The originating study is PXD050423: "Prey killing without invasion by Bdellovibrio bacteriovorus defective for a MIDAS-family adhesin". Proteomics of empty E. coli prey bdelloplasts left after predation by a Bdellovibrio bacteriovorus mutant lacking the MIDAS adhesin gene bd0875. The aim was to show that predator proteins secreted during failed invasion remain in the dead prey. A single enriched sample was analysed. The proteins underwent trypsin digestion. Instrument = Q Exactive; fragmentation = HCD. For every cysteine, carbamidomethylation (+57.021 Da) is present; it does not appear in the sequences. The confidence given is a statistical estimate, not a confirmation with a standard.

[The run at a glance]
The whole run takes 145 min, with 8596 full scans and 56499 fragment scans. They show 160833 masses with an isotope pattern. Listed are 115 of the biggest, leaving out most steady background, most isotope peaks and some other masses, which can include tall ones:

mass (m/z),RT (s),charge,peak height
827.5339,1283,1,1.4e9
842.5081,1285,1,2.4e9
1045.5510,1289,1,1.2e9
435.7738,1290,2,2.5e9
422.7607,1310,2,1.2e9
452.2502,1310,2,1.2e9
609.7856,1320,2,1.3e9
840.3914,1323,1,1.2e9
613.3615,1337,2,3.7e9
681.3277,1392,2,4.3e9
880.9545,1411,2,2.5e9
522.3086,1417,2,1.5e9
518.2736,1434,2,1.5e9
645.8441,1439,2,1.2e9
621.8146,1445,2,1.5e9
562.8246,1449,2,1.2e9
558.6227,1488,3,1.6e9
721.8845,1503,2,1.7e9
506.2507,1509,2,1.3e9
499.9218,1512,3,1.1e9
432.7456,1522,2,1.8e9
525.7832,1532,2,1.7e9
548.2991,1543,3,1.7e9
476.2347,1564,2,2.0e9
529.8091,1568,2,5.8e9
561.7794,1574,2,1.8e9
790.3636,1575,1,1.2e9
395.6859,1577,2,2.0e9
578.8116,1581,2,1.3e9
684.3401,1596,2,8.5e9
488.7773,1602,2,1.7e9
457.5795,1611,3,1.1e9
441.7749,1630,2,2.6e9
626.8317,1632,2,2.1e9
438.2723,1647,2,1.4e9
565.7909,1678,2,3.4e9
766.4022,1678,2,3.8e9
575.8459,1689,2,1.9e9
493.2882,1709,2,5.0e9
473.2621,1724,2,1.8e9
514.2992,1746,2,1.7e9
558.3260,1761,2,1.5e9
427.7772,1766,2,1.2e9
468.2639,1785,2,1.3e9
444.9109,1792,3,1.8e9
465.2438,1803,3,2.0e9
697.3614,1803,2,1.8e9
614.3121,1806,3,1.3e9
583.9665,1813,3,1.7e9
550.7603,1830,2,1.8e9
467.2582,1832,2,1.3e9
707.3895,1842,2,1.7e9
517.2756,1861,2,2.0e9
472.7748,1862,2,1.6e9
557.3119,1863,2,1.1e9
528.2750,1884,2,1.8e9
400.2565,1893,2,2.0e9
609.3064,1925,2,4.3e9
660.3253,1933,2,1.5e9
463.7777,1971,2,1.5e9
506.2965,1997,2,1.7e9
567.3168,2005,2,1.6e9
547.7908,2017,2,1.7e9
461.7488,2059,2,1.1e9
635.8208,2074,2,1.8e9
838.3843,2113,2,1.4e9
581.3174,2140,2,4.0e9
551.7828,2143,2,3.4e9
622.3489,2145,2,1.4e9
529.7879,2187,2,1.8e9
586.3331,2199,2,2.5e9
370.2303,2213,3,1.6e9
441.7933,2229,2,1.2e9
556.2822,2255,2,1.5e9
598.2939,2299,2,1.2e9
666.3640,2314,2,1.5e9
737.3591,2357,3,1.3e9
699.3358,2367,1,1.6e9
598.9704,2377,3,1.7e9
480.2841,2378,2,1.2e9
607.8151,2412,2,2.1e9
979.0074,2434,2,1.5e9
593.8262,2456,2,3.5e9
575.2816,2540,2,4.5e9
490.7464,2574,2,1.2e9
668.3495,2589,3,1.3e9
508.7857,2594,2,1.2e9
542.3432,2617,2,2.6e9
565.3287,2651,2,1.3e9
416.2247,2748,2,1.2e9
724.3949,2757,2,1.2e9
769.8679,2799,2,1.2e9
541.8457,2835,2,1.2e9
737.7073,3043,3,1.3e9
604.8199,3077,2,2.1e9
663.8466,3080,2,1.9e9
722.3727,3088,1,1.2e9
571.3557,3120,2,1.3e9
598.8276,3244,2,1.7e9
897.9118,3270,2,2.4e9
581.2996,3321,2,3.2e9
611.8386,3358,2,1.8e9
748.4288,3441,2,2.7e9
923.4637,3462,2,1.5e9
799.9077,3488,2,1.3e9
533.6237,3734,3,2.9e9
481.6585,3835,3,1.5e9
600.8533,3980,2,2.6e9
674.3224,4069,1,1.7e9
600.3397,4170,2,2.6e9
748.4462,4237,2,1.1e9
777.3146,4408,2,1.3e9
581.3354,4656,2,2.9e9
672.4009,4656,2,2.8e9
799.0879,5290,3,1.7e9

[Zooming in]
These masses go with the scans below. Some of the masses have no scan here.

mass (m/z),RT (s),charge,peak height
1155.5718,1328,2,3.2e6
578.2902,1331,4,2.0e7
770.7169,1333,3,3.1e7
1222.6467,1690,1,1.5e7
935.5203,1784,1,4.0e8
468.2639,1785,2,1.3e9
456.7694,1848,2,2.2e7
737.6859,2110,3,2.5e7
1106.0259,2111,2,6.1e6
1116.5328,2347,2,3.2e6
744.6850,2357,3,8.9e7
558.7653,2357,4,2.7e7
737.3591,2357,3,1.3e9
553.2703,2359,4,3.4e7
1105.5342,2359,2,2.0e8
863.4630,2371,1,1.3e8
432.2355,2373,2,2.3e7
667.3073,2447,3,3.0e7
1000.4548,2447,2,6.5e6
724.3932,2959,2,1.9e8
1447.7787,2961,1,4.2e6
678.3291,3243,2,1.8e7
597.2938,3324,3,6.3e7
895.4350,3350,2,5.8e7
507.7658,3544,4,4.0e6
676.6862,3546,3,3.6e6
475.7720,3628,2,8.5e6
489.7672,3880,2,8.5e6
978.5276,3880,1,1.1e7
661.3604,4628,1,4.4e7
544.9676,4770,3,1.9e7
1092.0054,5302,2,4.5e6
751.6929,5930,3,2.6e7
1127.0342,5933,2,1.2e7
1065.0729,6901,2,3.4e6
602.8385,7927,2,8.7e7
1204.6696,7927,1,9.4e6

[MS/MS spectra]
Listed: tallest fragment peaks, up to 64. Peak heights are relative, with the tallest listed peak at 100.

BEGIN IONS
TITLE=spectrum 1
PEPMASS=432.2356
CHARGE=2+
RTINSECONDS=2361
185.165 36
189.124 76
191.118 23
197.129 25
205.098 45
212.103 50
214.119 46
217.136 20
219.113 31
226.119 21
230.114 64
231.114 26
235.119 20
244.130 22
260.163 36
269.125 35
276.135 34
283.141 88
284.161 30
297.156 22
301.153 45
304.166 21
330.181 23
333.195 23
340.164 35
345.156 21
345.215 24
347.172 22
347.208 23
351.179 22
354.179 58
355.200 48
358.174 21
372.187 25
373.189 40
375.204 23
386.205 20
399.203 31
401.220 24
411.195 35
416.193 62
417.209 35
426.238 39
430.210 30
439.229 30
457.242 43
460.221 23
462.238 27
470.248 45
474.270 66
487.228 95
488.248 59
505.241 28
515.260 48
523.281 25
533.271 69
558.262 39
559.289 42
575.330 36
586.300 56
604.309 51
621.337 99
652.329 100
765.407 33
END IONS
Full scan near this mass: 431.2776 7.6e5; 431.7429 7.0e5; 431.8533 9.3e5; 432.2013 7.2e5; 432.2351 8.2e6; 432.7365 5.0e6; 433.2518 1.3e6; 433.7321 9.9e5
Peak identities: y2 +VA 189.124; y3 +A 260.163; b2 +FG 205.098; b3 +V 304.166; b5 +SA 462.238; b6 +A 533.271; b7 +A 604.309; b4-H2O 373.189; b6-H2O 515.260; b7-H2O 586.300
Assignment: FGVSAAAAVA
Reliability: 0.99
Runners-up: -

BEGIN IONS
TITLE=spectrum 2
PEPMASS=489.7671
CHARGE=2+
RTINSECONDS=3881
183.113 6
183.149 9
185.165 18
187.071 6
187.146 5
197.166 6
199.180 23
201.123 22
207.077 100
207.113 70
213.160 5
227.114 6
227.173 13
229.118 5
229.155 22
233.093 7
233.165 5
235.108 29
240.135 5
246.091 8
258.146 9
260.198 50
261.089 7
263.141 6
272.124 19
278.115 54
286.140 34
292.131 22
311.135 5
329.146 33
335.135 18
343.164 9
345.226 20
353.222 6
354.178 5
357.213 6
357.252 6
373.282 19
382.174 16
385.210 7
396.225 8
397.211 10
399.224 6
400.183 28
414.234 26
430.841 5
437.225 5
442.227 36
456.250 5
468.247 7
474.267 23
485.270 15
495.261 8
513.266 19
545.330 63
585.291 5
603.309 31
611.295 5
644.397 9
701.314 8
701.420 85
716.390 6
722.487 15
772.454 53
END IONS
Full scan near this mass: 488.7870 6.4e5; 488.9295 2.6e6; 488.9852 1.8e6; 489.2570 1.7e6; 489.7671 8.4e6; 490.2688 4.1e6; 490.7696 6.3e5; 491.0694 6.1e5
Peak identities: y2 +IK 260.198; y3 +I 373.282; y5 +GD 545.330; y6 +V 644.397; y7 +G 701.420; y8 +A 772.454; b1 +(+43.01)-Y 207.077; b2 +A 278.115; b3 +G 335.135; internal VGD 272.124; internal GDI 286.140; internal GVGD 329.146; internal VGDI 385.210; internal GDII 399.224
Assignment: (+43.01)-YAGVGDIIK
Reliability: 0.85
Runners-up: -

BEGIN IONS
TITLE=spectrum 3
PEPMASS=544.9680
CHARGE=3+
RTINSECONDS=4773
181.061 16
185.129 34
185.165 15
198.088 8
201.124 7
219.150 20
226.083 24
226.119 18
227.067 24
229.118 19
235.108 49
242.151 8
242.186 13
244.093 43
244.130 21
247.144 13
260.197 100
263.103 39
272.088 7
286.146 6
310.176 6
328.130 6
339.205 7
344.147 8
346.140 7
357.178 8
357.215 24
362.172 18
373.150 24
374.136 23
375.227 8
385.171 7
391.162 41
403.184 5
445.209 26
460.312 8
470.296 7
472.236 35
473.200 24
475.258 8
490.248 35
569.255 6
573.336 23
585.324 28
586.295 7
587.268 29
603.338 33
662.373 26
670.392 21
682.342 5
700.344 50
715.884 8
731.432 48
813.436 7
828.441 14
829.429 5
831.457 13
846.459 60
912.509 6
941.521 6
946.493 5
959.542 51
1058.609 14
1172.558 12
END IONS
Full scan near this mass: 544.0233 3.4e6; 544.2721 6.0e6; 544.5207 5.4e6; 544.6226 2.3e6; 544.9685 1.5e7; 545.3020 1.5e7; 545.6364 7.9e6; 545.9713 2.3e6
Peak identities: y2 +LK 260.197; y3 +D 375.227; y4 +D 490.248; y5 +I 603.338; y6 +K 731.432; y7 +D 846.459; y8 +I 959.542; y9 +V 1058.609; b2 +AL 185.129; y2-H2O 242.186; y3-H2O 357.215; y5-H2O 585.324; y7-H2O 828.441; y7-NH3 829.429; y12-H2O²⁺ 715.884; internal IDD 344.147; internal LQD 357.178; internal DFV 362.172; internal QDF 391.162; internal IDKI 470.296; internal DFVI 475.258
Assignment: ALQDFVIDKIDDLK
Reliability: 0.99
Runners-up: -

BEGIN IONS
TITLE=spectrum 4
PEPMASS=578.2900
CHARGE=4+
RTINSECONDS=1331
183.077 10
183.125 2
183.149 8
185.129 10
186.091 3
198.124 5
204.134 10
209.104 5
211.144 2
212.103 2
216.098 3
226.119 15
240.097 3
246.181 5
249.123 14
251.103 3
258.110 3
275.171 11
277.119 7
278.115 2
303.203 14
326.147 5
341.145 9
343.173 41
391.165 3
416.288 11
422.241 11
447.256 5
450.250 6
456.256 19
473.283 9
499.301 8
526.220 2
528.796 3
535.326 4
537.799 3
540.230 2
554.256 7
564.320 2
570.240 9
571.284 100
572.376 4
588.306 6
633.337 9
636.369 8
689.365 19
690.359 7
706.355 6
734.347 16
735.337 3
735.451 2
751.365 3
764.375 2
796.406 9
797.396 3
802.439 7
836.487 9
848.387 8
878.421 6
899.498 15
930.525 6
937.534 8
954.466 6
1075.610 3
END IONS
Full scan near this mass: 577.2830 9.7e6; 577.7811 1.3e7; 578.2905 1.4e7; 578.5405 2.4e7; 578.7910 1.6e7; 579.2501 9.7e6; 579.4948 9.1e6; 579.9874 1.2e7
Peak identities: y2 +VK 246.181; y3 +G 303.203; y4 +I 416.288; y6 +GV 572.376; y8 +TY 836.487; y9 +T 937.534; y10²⁺ +H 537.799; b3 +RAD 343.173; b4 +I 456.256; b5 +D 571.284; b6 +Y 734.347; b7 +N 848.387; y10-H2O²⁺ 528.796; y11-H2O²⁺ 564.320; b3-NH3 326.147; b5-NH3 554.256; a6 706.355; internal AH 209.104; internal NT 216.098; internal YN 278.115
Assignment: RADIDYNTSEAHTTYGVIGVK
Reliability: 0.99
Runners-up: -

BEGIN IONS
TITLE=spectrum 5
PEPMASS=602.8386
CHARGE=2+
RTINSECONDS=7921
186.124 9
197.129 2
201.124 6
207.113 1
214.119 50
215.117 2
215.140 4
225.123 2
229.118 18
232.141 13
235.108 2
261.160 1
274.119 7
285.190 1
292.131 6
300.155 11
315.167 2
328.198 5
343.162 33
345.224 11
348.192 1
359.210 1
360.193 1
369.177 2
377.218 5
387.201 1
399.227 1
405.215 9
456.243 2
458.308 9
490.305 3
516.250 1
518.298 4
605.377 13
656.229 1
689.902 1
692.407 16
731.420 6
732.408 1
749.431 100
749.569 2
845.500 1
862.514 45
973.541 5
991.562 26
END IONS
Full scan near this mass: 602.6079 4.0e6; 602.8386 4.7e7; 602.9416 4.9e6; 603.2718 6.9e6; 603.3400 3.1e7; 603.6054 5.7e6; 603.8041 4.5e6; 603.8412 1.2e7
Peak identities: y2 +GR 232.141; y3 +L 345.224; y4 +L 458.308; y5 +F 605.377; y6 +S 692.407; y7 +G 749.431; y8 +I 862.514; y9 +E 991.562; b2 +(+43.01)-AV 214.119; b3 +E 343.162; b4 +I 456.243; b9 973.541; y2-NH3 215.117; y3-NH3 328.198; y7-H2O 731.420; y7-NH3 732.408; a2 186.124; a3 315.167; internal VE-CO 201.124; internal SF-CO 207.113; internal VE 229.118; internal SF 235.108; internal FL 261.160; internal GSF-H2O 274.119; internal GSF 292.131; internal EIG 300.155; internal SFL 348.192; internal VEIG 399.227; internal IGSF 405.215
Assignment: (+43.01)-AVEIGSFLLGR
Reliability: 0.85
Runners-up: -

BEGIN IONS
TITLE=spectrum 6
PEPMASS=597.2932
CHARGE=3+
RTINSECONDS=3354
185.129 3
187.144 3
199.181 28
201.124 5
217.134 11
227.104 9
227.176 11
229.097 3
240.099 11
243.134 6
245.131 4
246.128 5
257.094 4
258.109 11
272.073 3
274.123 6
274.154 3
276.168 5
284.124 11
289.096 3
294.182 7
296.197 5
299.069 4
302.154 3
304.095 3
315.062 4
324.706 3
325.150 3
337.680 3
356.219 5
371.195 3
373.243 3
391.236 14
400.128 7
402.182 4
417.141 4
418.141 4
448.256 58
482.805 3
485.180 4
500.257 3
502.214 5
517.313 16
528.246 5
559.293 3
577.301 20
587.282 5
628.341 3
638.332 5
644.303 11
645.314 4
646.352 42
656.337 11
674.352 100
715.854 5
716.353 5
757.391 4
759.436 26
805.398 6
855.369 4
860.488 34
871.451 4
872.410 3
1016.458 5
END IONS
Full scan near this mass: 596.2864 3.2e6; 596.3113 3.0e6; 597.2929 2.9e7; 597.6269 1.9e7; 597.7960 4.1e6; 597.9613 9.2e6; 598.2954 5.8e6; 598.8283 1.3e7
Peak identities: y2 +FK 294.182; y3 +P 391.236; y4 +G 448.256; y5 +E 577.301; y6 +P 674.352; y6²⁺ 337.680; y7 +M 805.398; b2 +IL 227.176; b3 +E 356.219; b5 +QC 644.303; b6 +L 757.391; y5-H2O 559.293; y6-H2O 656.337; y9-NH3 1016.458; a2 199.181; internal PF-CO 217.134; internal PE 227.104; internal EQ-H2O 240.099; internal LE 243.134; internal PF 245.131; internal CL-CO 246.128; internal EQ 258.109; internal CL 274.123; internal PEG 284.124; internal QC 289.096; internal LEQ 371.195; internal EQC-H2O 400.128; internal QCL 402.182; internal EQC 418.141; internal CLNN 502.214; internal PEGPF 528.246
Assignment: ILEQCLNNMPEGPFK
Reliability: 0.99
Runners-up: -

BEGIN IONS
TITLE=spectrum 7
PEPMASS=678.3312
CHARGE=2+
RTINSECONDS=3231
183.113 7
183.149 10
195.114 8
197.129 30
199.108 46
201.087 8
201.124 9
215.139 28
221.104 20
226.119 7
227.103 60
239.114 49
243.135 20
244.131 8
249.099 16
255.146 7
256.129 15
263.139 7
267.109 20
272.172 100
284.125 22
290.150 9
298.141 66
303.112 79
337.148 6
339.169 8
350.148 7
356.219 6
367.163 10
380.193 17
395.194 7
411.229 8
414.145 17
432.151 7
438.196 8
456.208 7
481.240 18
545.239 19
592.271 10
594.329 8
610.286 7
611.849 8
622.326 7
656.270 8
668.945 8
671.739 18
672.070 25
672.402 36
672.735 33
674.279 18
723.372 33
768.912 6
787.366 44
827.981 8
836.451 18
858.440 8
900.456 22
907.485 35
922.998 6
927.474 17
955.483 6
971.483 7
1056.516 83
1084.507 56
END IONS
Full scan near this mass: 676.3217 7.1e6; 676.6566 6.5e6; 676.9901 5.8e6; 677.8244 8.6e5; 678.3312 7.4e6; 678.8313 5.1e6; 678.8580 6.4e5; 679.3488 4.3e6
Peak identities: none
Assignment: unknown

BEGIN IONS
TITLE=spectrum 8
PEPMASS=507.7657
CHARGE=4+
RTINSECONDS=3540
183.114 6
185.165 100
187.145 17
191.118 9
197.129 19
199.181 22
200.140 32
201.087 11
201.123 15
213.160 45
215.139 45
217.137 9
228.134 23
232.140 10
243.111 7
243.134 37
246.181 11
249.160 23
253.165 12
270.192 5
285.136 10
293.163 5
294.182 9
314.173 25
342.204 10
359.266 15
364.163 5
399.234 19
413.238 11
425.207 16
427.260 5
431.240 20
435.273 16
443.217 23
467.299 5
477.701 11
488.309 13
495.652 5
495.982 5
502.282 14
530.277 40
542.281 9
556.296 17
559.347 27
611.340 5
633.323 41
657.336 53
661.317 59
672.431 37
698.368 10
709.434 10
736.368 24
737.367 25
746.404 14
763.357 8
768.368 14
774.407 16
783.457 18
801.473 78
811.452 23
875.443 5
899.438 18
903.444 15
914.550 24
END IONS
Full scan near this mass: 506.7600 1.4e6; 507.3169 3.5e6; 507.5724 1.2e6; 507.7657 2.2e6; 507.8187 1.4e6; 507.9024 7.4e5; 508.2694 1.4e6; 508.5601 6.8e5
Peak identities: y2 +FK 294.182; y3 +H 431.240; y5 +PE 657.336; y7 +NQ 899.438; b2 +LR 270.192; b3 +E 399.234; b4 +M 530.277; b5 +M 661.317; b6 +L 774.407; b7 +E 903.444; y6-NH3 768.368; b2-NH3 253.165; b3-H2O²⁺ 191.118; b7-H2O²⁺ 443.217; a4 502.282; a5 633.323; a6 746.404; a7 875.443; internal PEH 364.163
Assignment: LREMMLELINQPEHFK
Reliability: 0.99
Runners-up: -

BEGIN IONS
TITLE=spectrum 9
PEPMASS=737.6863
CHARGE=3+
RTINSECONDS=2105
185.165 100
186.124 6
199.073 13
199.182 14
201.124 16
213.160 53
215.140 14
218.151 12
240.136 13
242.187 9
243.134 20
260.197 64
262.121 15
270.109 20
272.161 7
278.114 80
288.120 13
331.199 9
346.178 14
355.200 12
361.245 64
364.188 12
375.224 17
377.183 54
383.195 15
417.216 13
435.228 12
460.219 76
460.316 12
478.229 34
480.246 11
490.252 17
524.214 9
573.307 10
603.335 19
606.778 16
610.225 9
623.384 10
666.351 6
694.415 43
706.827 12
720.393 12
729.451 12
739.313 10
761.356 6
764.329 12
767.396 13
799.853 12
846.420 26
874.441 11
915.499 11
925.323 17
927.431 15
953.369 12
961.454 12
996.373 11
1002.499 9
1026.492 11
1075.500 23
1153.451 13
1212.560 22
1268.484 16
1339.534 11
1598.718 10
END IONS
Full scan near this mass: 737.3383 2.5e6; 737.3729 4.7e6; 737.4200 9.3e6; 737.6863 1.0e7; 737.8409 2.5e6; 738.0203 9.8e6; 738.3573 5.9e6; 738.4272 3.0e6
Peak identities: y2 +LK 260.197; y3 +D 375.224; y4 +D 490.252; y5 +I 603.335; y8 +GAD 846.420; y9 +D 961.454; y10 +N 1075.500; y11 +H 1212.560; y11²⁺ 606.778; y13²⁺ +AE 706.827; y14²⁺ +N(+0.98) 764.329; y15 +A 1598.718; y15²⁺ 799.853; b2 +VL 213.160; y2-H2O 242.187; a2 185.165; internal ESA-H2O 270.109; internal SAI 272.161; internal ESA 288.120
Assignment: VLESAIAN(+0.98)AEHNDGADIDDLK
Reliability: 0.98
Runners-up: -

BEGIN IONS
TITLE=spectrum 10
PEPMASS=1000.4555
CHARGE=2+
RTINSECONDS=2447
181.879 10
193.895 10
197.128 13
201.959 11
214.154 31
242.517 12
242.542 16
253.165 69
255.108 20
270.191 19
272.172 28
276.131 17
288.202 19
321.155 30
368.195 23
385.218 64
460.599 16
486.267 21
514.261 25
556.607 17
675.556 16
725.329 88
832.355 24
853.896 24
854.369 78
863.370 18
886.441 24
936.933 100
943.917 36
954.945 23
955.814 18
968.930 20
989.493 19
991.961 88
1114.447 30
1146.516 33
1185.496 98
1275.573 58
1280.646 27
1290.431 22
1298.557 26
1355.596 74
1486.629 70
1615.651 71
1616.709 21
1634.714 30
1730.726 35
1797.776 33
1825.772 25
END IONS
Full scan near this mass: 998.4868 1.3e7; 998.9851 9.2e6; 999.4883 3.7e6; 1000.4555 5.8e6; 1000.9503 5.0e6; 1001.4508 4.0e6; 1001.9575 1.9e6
Peak identities: y6 725.329; y7 +E 854.369; y9 +ME 1114.447; y10 +A 1185.496; y11 +L 1298.557; y12 +G 1355.596; y13 +M 1486.629; y14 +E 1615.651; y15 +D 1730.726; y16²⁺ +R 943.917; b2 +IR 270.191; b3 +D 385.218; b4 +E 514.261; b8 886.441; b10 +ME 1146.516; b11 +E 1275.573; b16 1825.772; y2-NH3 321.155; b2-NH3 253.165; b3-NH3 368.195; a4 486.267; a16 1797.776; precursor-NH3²⁺ 991.961
Assignment: IRDEMGLAMEEGCGIYR
Reliability: 0.99
Runners-up: -

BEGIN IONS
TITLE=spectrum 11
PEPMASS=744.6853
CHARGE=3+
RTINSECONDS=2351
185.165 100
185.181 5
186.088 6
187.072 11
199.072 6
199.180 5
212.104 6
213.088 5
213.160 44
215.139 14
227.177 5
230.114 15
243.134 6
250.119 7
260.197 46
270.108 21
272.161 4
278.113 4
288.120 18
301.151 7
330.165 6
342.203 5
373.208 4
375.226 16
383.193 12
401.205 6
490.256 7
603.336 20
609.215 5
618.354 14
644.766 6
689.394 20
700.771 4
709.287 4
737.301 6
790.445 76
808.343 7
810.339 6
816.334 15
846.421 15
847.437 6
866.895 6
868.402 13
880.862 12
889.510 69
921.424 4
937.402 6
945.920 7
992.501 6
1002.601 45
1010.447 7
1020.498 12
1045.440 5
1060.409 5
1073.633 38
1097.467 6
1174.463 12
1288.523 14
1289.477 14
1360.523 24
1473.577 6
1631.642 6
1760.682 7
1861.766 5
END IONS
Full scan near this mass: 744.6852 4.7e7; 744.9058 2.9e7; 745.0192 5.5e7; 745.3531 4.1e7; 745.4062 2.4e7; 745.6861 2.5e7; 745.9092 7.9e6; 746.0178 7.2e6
Compared with scan 9, this peptide measures about 21.00 Da heavier. Recurring here: scan 9's b2, y2, y3, y4, y5 and y8. Moved by the same mass, divided by the ion's charge: that scan's y15²⁺ to 810.339.
Peak identities: y2 +LK 260.197; y3 +D 375.226; y4 +D 490.256; y5 +I 603.336; y8 +GAD 846.421; y10 +ND(+21.98) 1097.467; y15²⁺ 810.339; y16²⁺ +I 866.895; y18²⁺ +SA 945.920; y19²⁺ +E 1010.447; b2 +VL 213.160; b3 +E 342.203; y13-NH3²⁺ 709.287; y18-NH3²⁺ 937.402; a2 185.165; internal ESA-H2O 270.108; internal SAI 272.161; internal ESA 288.120; internal LES 330.165; internal LESA 401.205
Assignment: VLESAIANAEHNDGADIDDLK with a sodium ion in place of a proton (+21.982 Da) (unlocalised)
Reliability: 0.90
Runners-up: -

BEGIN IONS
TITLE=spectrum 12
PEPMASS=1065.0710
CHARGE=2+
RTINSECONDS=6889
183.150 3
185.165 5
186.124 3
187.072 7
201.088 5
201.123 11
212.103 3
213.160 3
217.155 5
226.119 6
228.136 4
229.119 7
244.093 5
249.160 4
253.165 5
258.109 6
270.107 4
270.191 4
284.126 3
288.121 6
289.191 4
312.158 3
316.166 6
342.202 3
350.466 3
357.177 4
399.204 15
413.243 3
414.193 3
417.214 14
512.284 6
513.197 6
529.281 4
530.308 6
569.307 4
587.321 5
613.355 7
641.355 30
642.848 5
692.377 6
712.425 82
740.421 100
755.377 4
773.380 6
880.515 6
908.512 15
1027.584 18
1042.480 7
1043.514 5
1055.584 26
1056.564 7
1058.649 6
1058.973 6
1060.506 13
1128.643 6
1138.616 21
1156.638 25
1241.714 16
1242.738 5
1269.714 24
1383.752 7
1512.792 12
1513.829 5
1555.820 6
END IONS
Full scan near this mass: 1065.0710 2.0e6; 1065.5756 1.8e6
Peak identities: y2 +VV 217.155; b2 +LR 270.191; b5 +GWQ 641.355; b6 +V 740.421; b8 +PA 908.512; b9 +F 1055.584; b10 +T 1156.638; b11 +L 1269.714; b13 +GG 1383.752; b13²⁺ 692.377; b14 +E 1512.792; b2-NH3 253.165; b10-H2O 1138.616; a5 613.355; a6 712.425; a8 880.515; a9 1027.584; a11 1241.714; precursor-NH3²⁺ 1056.564; internal IV-CO 185.165; internal GE 187.072; internal EA 201.088; internal DI-CO 201.123; internal IV 213.160; internal QV 228.136; internal DI 229.119; internal GGE 244.093; internal GEA 258.109; internal ATD-H2O 270.107; internal ATD 288.121; internal PAF 316.166; internal LGGE 357.177; internal PAFT 417.214; internal PAFTLG 587.321
Assignment: LRGWQVPAFTLGGEATDIVV
Reliability: 0.99
Runners-up: -

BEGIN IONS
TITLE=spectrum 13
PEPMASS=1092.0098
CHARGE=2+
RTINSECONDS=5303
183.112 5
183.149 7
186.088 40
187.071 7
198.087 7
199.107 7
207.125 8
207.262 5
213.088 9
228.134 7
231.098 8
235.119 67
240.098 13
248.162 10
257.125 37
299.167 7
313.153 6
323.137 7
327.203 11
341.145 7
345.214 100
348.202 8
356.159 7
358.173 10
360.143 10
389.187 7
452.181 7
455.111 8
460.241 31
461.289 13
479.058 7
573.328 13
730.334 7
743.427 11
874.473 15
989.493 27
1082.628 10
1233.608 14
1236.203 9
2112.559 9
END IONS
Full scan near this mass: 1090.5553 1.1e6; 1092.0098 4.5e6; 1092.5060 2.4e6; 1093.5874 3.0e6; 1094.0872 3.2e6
Peak identities: y2 +TK 248.162; y3 +P 345.214; y4 +D 460.241; y5 +L 573.328; y7 +GI 743.427; y8 +M 874.473; y9 +D 989.493; b2 +NA 186.088; b3 +A 257.125; b4 +T 358.173; y3-H2O 327.203; b3-NH3 240.098; b4-NH3 341.145; internal PT 199.107; internal DP 213.088; internal TE 231.098; internal TEE 360.143
Assignment: NAATEEYGNMIDMGILDPTK
Reliability: 0.99
Runners-up: -

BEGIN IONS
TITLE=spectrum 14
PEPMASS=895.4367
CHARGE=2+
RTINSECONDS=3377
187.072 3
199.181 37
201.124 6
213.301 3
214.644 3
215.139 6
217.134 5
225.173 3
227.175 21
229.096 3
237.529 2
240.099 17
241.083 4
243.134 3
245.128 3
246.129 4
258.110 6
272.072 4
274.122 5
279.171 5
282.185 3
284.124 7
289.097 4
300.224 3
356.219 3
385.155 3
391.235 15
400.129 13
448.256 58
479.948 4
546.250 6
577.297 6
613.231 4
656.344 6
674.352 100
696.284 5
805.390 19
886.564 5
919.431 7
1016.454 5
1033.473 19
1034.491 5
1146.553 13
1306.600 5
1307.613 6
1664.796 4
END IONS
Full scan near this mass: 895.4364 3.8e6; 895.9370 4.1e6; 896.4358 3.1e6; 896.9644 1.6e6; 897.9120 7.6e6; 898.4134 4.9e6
The same neutral mass as scan 6, at another charge and at about the same time. Shared peaks include scan 6's b2, b3, y3, y4, y5, y6 and y7.
Peak identities: y3 +PFK 391.235; y4 +G 448.256; y5 +E 577.297; y6 +P 674.352; y7 +M 805.390; y8 +N 919.431; y9 +N 1033.473; y10 +L 1146.553; y11 +C 1306.600; b2 +IL 227.175; b3 +E 356.219; y6-H2O 656.344; y9-NH3 1016.454; a2 199.181; internal EG 187.072; internal LE-CO 215.139; internal PF-CO 217.134; internal EQ-H2O 240.099; internal LE 243.134; internal PF 245.128; internal CL-CO 246.129; internal EQ 258.110; internal CL 274.122; internal PEG 284.124; internal QC 289.097; y11 isotope 1307.613
Assignment: ILEQCLNNMPEGPFK
Reliability: 0.99
Runners-up: -

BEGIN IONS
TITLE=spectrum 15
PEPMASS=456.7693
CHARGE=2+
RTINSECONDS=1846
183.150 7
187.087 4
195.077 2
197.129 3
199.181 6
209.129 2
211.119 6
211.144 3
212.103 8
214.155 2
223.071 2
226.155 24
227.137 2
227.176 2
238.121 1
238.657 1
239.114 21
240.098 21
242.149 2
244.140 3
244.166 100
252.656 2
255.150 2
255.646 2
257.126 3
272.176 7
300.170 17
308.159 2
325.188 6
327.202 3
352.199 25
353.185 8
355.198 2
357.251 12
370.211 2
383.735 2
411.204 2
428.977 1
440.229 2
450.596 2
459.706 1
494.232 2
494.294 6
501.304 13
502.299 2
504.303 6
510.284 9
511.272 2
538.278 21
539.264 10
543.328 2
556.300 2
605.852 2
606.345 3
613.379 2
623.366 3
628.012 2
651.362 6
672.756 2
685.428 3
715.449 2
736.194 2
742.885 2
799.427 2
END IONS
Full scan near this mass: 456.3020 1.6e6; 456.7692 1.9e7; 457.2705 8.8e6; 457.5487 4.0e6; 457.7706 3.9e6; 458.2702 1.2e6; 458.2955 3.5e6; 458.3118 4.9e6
Peak identities: y2 +PK 244.166; y3 +I 357.251; y4 +W 543.328; b2 +QQ 257.126; b3 +L 370.211; y2-H2O 226.155; y2-NH3 227.137; b2-H2O 239.114; b2-NH3 240.098; b3-H2O 352.199; b3-NH3 353.185; b4-H2O 538.278; b4-NH3 539.264; b5-H2O 651.362; internal IP-CO 183.150; internal IP 211.144; internal QL-CO 214.155; internal QL 242.149; internal LW-CO 272.176; internal LW 300.170
Assignment: QQLWIPK
Reliability: 0.90
Runners-up: -

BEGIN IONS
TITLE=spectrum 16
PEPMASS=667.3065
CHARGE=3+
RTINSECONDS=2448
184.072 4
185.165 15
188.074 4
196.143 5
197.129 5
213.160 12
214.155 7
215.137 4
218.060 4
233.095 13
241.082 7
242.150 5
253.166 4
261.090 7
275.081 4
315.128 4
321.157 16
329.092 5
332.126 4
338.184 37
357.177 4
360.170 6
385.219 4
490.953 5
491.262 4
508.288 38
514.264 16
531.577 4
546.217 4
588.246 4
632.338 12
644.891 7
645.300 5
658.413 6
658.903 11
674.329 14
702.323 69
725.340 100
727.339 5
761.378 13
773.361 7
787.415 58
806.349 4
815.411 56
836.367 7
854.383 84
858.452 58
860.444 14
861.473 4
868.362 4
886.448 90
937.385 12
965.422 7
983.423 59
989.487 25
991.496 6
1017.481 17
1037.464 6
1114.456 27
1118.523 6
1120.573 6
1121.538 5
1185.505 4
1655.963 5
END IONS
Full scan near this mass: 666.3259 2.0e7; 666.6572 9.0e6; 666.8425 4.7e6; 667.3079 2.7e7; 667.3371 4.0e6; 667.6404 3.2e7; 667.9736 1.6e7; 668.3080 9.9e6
Same neutral mass as scan 10, at another charge and at about the same time. Shared peaks include scan 10's b3, b4, b8, y6, y7, y9 and y10.
Peak identities: y2 +YR 338.184; y4 +GI 508.288; y6 +GC 725.340; y7 +E 854.383; y8 +E 983.423; y9 +M 1114.456; y10 +A 1185.505; b3 +IRD 385.219; b4 +E 514.264; b5 +M 645.300; b6 +G 702.323; b7 +L 815.411; b8 +A 886.448; b9 +M 1017.481; y2-NH3 321.157; y4-NH3 491.262; y7-H2O 836.367; y8-H2O 965.422; b2-NH3 253.166; a6 674.329; a7 787.415; a8 858.452; a9 989.487; internal GC 218.060; internal EM-CO 233.095; internal GLA 242.150; internal EM 261.090; internal GCG 275.081; internal AME 332.126
Assignment: IRDEMGLAMEEGCGIYR
Reliability: 0.99
Runners-up: -

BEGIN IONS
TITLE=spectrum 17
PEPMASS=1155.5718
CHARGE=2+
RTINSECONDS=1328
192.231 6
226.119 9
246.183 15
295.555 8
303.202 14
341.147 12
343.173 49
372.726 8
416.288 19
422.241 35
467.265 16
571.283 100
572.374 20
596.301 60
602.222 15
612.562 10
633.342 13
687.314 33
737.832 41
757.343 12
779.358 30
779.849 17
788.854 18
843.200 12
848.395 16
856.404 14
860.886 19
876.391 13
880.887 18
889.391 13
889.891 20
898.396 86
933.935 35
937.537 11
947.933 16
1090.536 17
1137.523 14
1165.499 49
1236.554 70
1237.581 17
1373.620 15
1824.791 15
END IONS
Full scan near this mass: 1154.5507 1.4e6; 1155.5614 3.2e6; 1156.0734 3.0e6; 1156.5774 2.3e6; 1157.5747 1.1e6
Same neutral mass as scan 4, at another charge and at about the same time. Recurring here: scan 4's b3, b5, b7, y2, y3, y4, y6 and y9.
Peak identities: y2 +VK 246.183; y3 +G 303.202; y4 +I 416.288; y6 +GV 572.374; y9 +TTY 937.537; b3 +RAD 343.173; b5 +ID 571.283; b7 +YN 848.395; b10 +TSE 1165.499; b11 +A 1236.554; b12 +H 1373.620; b12²⁺ 687.314; b13²⁺ +T 737.832; b16²⁺ +TYG 898.396; b17²⁺ +V 947.933; b14-H2O²⁺ 779.358; b14-NH3²⁺ 779.849; b15-H2O²⁺ 860.886; b16-H2O²⁺ 889.391; b16-NH3²⁺ 889.891; a10 1137.523
Assignment: RADIDYNTSEAHTTYGVIGVK
Reliability: 0.99
Runners-up: -

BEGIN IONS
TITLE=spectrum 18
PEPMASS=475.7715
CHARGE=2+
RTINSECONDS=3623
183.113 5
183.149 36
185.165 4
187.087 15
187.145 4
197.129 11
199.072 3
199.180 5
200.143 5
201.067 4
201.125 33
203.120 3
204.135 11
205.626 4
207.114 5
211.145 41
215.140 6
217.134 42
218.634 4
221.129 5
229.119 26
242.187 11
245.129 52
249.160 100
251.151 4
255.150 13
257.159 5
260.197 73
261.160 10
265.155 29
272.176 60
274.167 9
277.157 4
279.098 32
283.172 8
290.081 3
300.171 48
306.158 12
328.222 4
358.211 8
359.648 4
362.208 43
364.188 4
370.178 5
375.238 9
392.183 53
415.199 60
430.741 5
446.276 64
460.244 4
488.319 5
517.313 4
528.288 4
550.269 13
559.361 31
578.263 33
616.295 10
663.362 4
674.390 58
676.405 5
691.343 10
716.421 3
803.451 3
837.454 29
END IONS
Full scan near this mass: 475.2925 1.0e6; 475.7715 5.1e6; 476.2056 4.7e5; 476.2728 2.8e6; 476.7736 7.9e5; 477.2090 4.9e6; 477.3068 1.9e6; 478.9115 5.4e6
Peak identities: y2 +LK 260.197; y3 +W 446.276; y4 +I 559.361; y5 +D 674.390; y6 +Y 837.454; b2 +LY 277.157; b3 +D 392.183; b5 +IW 691.343; y2-H2O 242.187; a2 249.160; a3 364.188; internal DIW 415.199; internal YDIW 578.263
Assignment: LYDIWLK
Reliability: 0.95
Runners-up: -

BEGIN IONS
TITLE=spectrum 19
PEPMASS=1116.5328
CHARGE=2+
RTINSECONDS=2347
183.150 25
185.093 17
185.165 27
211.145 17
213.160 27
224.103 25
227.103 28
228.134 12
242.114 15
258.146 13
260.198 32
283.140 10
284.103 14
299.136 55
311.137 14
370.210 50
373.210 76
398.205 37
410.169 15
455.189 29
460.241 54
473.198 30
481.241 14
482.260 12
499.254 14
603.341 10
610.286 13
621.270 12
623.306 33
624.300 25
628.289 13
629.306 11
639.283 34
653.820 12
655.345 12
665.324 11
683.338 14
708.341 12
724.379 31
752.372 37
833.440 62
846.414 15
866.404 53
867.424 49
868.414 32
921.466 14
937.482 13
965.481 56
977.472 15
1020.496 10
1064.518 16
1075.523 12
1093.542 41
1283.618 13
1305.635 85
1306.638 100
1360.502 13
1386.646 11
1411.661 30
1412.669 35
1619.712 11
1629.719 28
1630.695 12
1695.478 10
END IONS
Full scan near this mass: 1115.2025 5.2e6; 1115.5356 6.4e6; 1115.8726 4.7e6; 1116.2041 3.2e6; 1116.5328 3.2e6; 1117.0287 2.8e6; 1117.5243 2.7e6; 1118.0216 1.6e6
Peak identities: y2 +LK 260.198; y5 +IDD 603.341; y8 +GAD 846.414; y15 1619.712; b2 +VL 213.160; b10 1020.496; b13 +HND 1386.646; b16 +GAD 1629.719; b5-H2O 482.260; a2 185.165
Assignment: VLESAIANAEHNDGADIDDLK and a sodium ion in place of a proton (+21.982 Da), position not fixed by the fragments
Reliability: 0.30
Runners-up: -

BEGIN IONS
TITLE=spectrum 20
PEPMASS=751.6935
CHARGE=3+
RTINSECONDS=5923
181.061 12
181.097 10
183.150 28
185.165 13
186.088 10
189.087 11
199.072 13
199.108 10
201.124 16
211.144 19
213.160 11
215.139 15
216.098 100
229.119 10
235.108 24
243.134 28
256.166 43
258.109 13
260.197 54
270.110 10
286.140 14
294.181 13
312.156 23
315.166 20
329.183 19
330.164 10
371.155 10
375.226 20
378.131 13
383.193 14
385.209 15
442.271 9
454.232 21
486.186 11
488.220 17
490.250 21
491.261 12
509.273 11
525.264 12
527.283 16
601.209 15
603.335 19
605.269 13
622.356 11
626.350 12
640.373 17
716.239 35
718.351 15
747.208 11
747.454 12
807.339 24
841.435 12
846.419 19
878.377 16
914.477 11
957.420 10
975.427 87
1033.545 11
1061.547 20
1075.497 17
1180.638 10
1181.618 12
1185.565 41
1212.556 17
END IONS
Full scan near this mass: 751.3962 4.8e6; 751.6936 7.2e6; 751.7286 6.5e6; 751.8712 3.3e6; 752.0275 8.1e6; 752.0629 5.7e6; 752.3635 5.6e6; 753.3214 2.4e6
Compared with scan 11, this peptide measures about 21.02 Da heavier. Recurring here: that scan's y2, y3, y4, y5 and y8.
Peak identities: y2 +LK 260.197; y3 +D 375.226; y4 +D 490.250; y5 +I 603.335; y6 +D 718.351; y8 +GA 846.419; y10 +ND 1075.497; y11 +H 1212.556; b2 +(+43.01)-VL 256.166; b3 +E 385.209; b8 841.435; b4-H2O 454.232; b5-H2O 525.264; internal LES-H2O 312.156; internal LES 330.164
Assignment: (+43.01)-VLESAIANAEHNDGADIDDLK
Reliability: 0.90
Runners-up: -

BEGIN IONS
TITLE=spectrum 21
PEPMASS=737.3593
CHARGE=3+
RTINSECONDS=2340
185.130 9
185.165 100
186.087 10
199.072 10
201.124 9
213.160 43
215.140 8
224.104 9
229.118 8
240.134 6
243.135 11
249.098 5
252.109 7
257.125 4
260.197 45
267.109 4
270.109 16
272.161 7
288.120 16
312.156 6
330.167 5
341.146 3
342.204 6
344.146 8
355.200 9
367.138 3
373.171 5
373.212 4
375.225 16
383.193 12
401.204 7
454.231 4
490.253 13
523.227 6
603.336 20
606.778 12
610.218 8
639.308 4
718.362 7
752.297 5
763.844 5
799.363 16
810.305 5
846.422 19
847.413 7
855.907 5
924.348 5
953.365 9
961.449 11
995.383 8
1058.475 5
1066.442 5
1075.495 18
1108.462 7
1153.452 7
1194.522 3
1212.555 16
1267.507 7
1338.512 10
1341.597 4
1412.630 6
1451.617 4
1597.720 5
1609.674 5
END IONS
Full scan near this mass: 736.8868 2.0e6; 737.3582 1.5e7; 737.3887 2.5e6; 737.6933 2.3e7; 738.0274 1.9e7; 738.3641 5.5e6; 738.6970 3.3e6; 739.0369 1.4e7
Relative to scan 9, this peptide measures about 0.98 Da lighter. Recurring here: that scan's y3, y4, y5, y8, y9, y10, y11 and y11²⁺. Shifted by that mass, divided by the ion's charge: scan 9's y14²⁺ to 763.844, y15 to 1597.720, y15²⁺ to 799.363.
Peak identities: y2 +LK 260.197; y3 +D 375.225; y4 +D 490.253; y5 +I 603.336; y6 +D 718.362; y8 +GA 846.422; y9 +D 961.449; y10 +N 1075.495; y11 +H 1212.555; y11²⁺ 606.778; y12 +E 1341.597; y13 +A 1412.630; y14²⁺ +N 763.844; y15 +A 1597.720; y15²⁺ 799.363; y16²⁺ +I 855.907; b2 +VL 213.160; b3 +E 342.204; y10-NH3 1058.475; a2 185.165; internal AI 185.130; internal AN 186.087; internal DI-CO 201.124; internal LE-CO 215.140; internal DI 229.118; internal LE 243.135; internal EH-H2O 249.098; internal HN 252.109; internal ANA 257.125; internal EH 267.109; internal ESA-H2O 270.109; internal SAI 272.161; internal ESA 288.120; internal LES-H2O 312.156; internal LES 330.167; internal DID 344.146; internal HND 367.138; internal LESA 401.204
Assignment: VLESAIANAEHNDGADIDDLK
Reliability: 0.99
Runners-up: -

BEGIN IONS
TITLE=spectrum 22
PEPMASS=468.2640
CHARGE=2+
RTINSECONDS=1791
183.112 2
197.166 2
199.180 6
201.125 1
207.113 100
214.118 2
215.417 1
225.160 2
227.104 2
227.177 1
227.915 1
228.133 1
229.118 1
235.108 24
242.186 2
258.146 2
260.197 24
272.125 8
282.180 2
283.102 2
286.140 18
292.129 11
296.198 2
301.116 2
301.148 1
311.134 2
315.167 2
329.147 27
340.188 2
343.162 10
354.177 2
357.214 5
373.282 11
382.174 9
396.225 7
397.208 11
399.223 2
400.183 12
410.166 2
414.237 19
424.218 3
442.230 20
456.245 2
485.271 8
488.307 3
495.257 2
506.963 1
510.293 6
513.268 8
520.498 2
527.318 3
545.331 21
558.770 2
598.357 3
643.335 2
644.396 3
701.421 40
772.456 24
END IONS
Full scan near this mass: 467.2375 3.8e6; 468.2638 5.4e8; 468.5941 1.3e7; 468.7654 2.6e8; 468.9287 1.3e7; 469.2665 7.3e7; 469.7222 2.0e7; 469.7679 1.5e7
Compared with scan 2, this peptide measures about 43.01 Da lighter. Shared peaks include scan 2's y2, y3, y5, y6, y7 and y8. Moved by the same mass: scan 2's b2 to 235.108, b3 to 292.129.
Peak identities: y2 +IK 260.197; y3 +I 373.282; y4 +D 488.307; y5 +G 545.331; y6 +V 644.396; y7 +G 701.421; y8 +A 772.456; b2 +YA 235.108; b3 +G 292.129; y2-H2O 242.186; y5-H2O 527.318; a2 207.113; internal II-CO 199.180; internal DI-CO 201.125; internal GVG 214.118; internal II 227.177; internal AGV 228.133; internal DI 229.118; internal VGD 272.125; internal GDI 286.140; internal GVGD 329.147; internal GDII 399.223
Assignment: YAGVGDIIK
Reliability: 0.99
Runners-up: -

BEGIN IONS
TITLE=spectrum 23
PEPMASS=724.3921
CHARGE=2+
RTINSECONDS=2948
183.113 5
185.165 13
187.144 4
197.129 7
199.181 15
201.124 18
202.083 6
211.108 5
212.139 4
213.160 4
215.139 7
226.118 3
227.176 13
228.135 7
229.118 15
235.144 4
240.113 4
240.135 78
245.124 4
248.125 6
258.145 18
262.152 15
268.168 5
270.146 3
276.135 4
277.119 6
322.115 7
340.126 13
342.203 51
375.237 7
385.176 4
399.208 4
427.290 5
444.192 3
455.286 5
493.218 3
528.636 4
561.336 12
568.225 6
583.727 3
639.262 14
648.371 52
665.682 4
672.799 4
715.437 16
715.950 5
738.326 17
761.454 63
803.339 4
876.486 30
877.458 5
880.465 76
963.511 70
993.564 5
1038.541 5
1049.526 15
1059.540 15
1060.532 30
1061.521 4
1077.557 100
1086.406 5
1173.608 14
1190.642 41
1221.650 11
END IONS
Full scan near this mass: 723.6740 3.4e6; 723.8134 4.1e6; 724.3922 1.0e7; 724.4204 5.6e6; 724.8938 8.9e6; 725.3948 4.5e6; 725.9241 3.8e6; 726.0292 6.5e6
Peak identities: y2 +SR 262.152; y3 +I 375.237; y5 +SV 561.336; y6 +S 648.371; y7 +I 761.454; y8 +D 876.486; y9 +S 963.511; y10 +N 1077.557; y11 +L 1190.642; b3 +GTV 258.145; y2-NH3 245.124; y10-H2O 1059.540; y10-NH3 1060.532; y11-NH3 1173.608; b3-H2O 240.135; internal TV-H2O 183.113; internal VL-CO 185.165; internal TV 201.124; internal NS 202.083; internal VL 213.160; internal LN 228.135; internal DI 229.118
Assignment: GTVLNSDISSVISR
Reliability: 0.99
Runners-up: -

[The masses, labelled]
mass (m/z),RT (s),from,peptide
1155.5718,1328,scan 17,RADIDYNTSEAHTTYGVIGVK
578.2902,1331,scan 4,RADIDYNTSEAHTTYGVIGVK
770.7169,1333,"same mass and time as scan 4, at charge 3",RADIDYNTSEAHTTYGVIGVK
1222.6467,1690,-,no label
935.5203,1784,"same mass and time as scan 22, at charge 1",YAGVGDIIK
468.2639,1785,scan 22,YAGVGDIIK
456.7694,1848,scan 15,QQLWIPK
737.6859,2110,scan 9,VLESAIAN(+0.98)AEHNDGADIDDLK
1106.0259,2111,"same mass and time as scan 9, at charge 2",VLESAIAN(+0.98)AEHNDGADIDDLK
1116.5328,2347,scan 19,VLESAIANAEHNDGADIDDLK with a sodium ion in place of a proton (+21.982 Da) (unlocalised) (only a guess)
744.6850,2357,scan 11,"VLESAIANAEHNDGADIDDLK plus a sodium ion in place of a proton (+21.982 Da), site not determined"
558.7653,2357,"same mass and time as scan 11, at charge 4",VLESAIANAEHNDGADIDDLK + a sodium ion in place of a proton (+21.982 Da) (site open)
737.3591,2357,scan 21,VLESAIANAEHNDGADIDDLK
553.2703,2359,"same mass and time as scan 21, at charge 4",VLESAIANAEHNDGADIDDLK
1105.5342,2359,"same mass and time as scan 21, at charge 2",VLESAIANAEHNDGADIDDLK
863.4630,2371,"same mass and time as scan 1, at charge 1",FGVSAAAAVA
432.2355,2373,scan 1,FGVSAAAAVA
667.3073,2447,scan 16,IRDEMGLAMEEGCGIYR
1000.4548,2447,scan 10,IRDEMGLAMEEGCGIYR
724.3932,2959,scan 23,GTVLNSDISSVISR
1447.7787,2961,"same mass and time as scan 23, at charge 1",GTVLNSDISSVISR
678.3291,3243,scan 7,no label
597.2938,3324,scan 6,ILEQCLNNMPEGPFK
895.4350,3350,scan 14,ILEQCLNNMPEGPFK
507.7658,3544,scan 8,LREMMLELINQPEHFK
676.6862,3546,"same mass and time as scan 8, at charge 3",LREMMLELINQPEHFK
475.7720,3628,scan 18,LYDIWLK
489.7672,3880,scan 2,(+43.01)-YAGVGDIIK
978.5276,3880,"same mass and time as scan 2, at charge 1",(+43.01)-YAGVGDIIK
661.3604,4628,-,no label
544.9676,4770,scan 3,ALQDFVIDKIDDLK
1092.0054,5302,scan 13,NAATEEYGNMIDMGILDPTK
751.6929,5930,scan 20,(+43.01)-VLESAIANAEHNDGADIDDLK
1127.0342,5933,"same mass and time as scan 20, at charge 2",(+43.01)-VLESAIANAEHNDGADIDDLK
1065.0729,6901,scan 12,LRGWQVPAFTLGGEATDIVV
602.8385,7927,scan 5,(+43.01)-AVEIGSFLLGR
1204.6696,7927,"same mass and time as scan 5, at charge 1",(+43.01)-AVEIGSFLLGR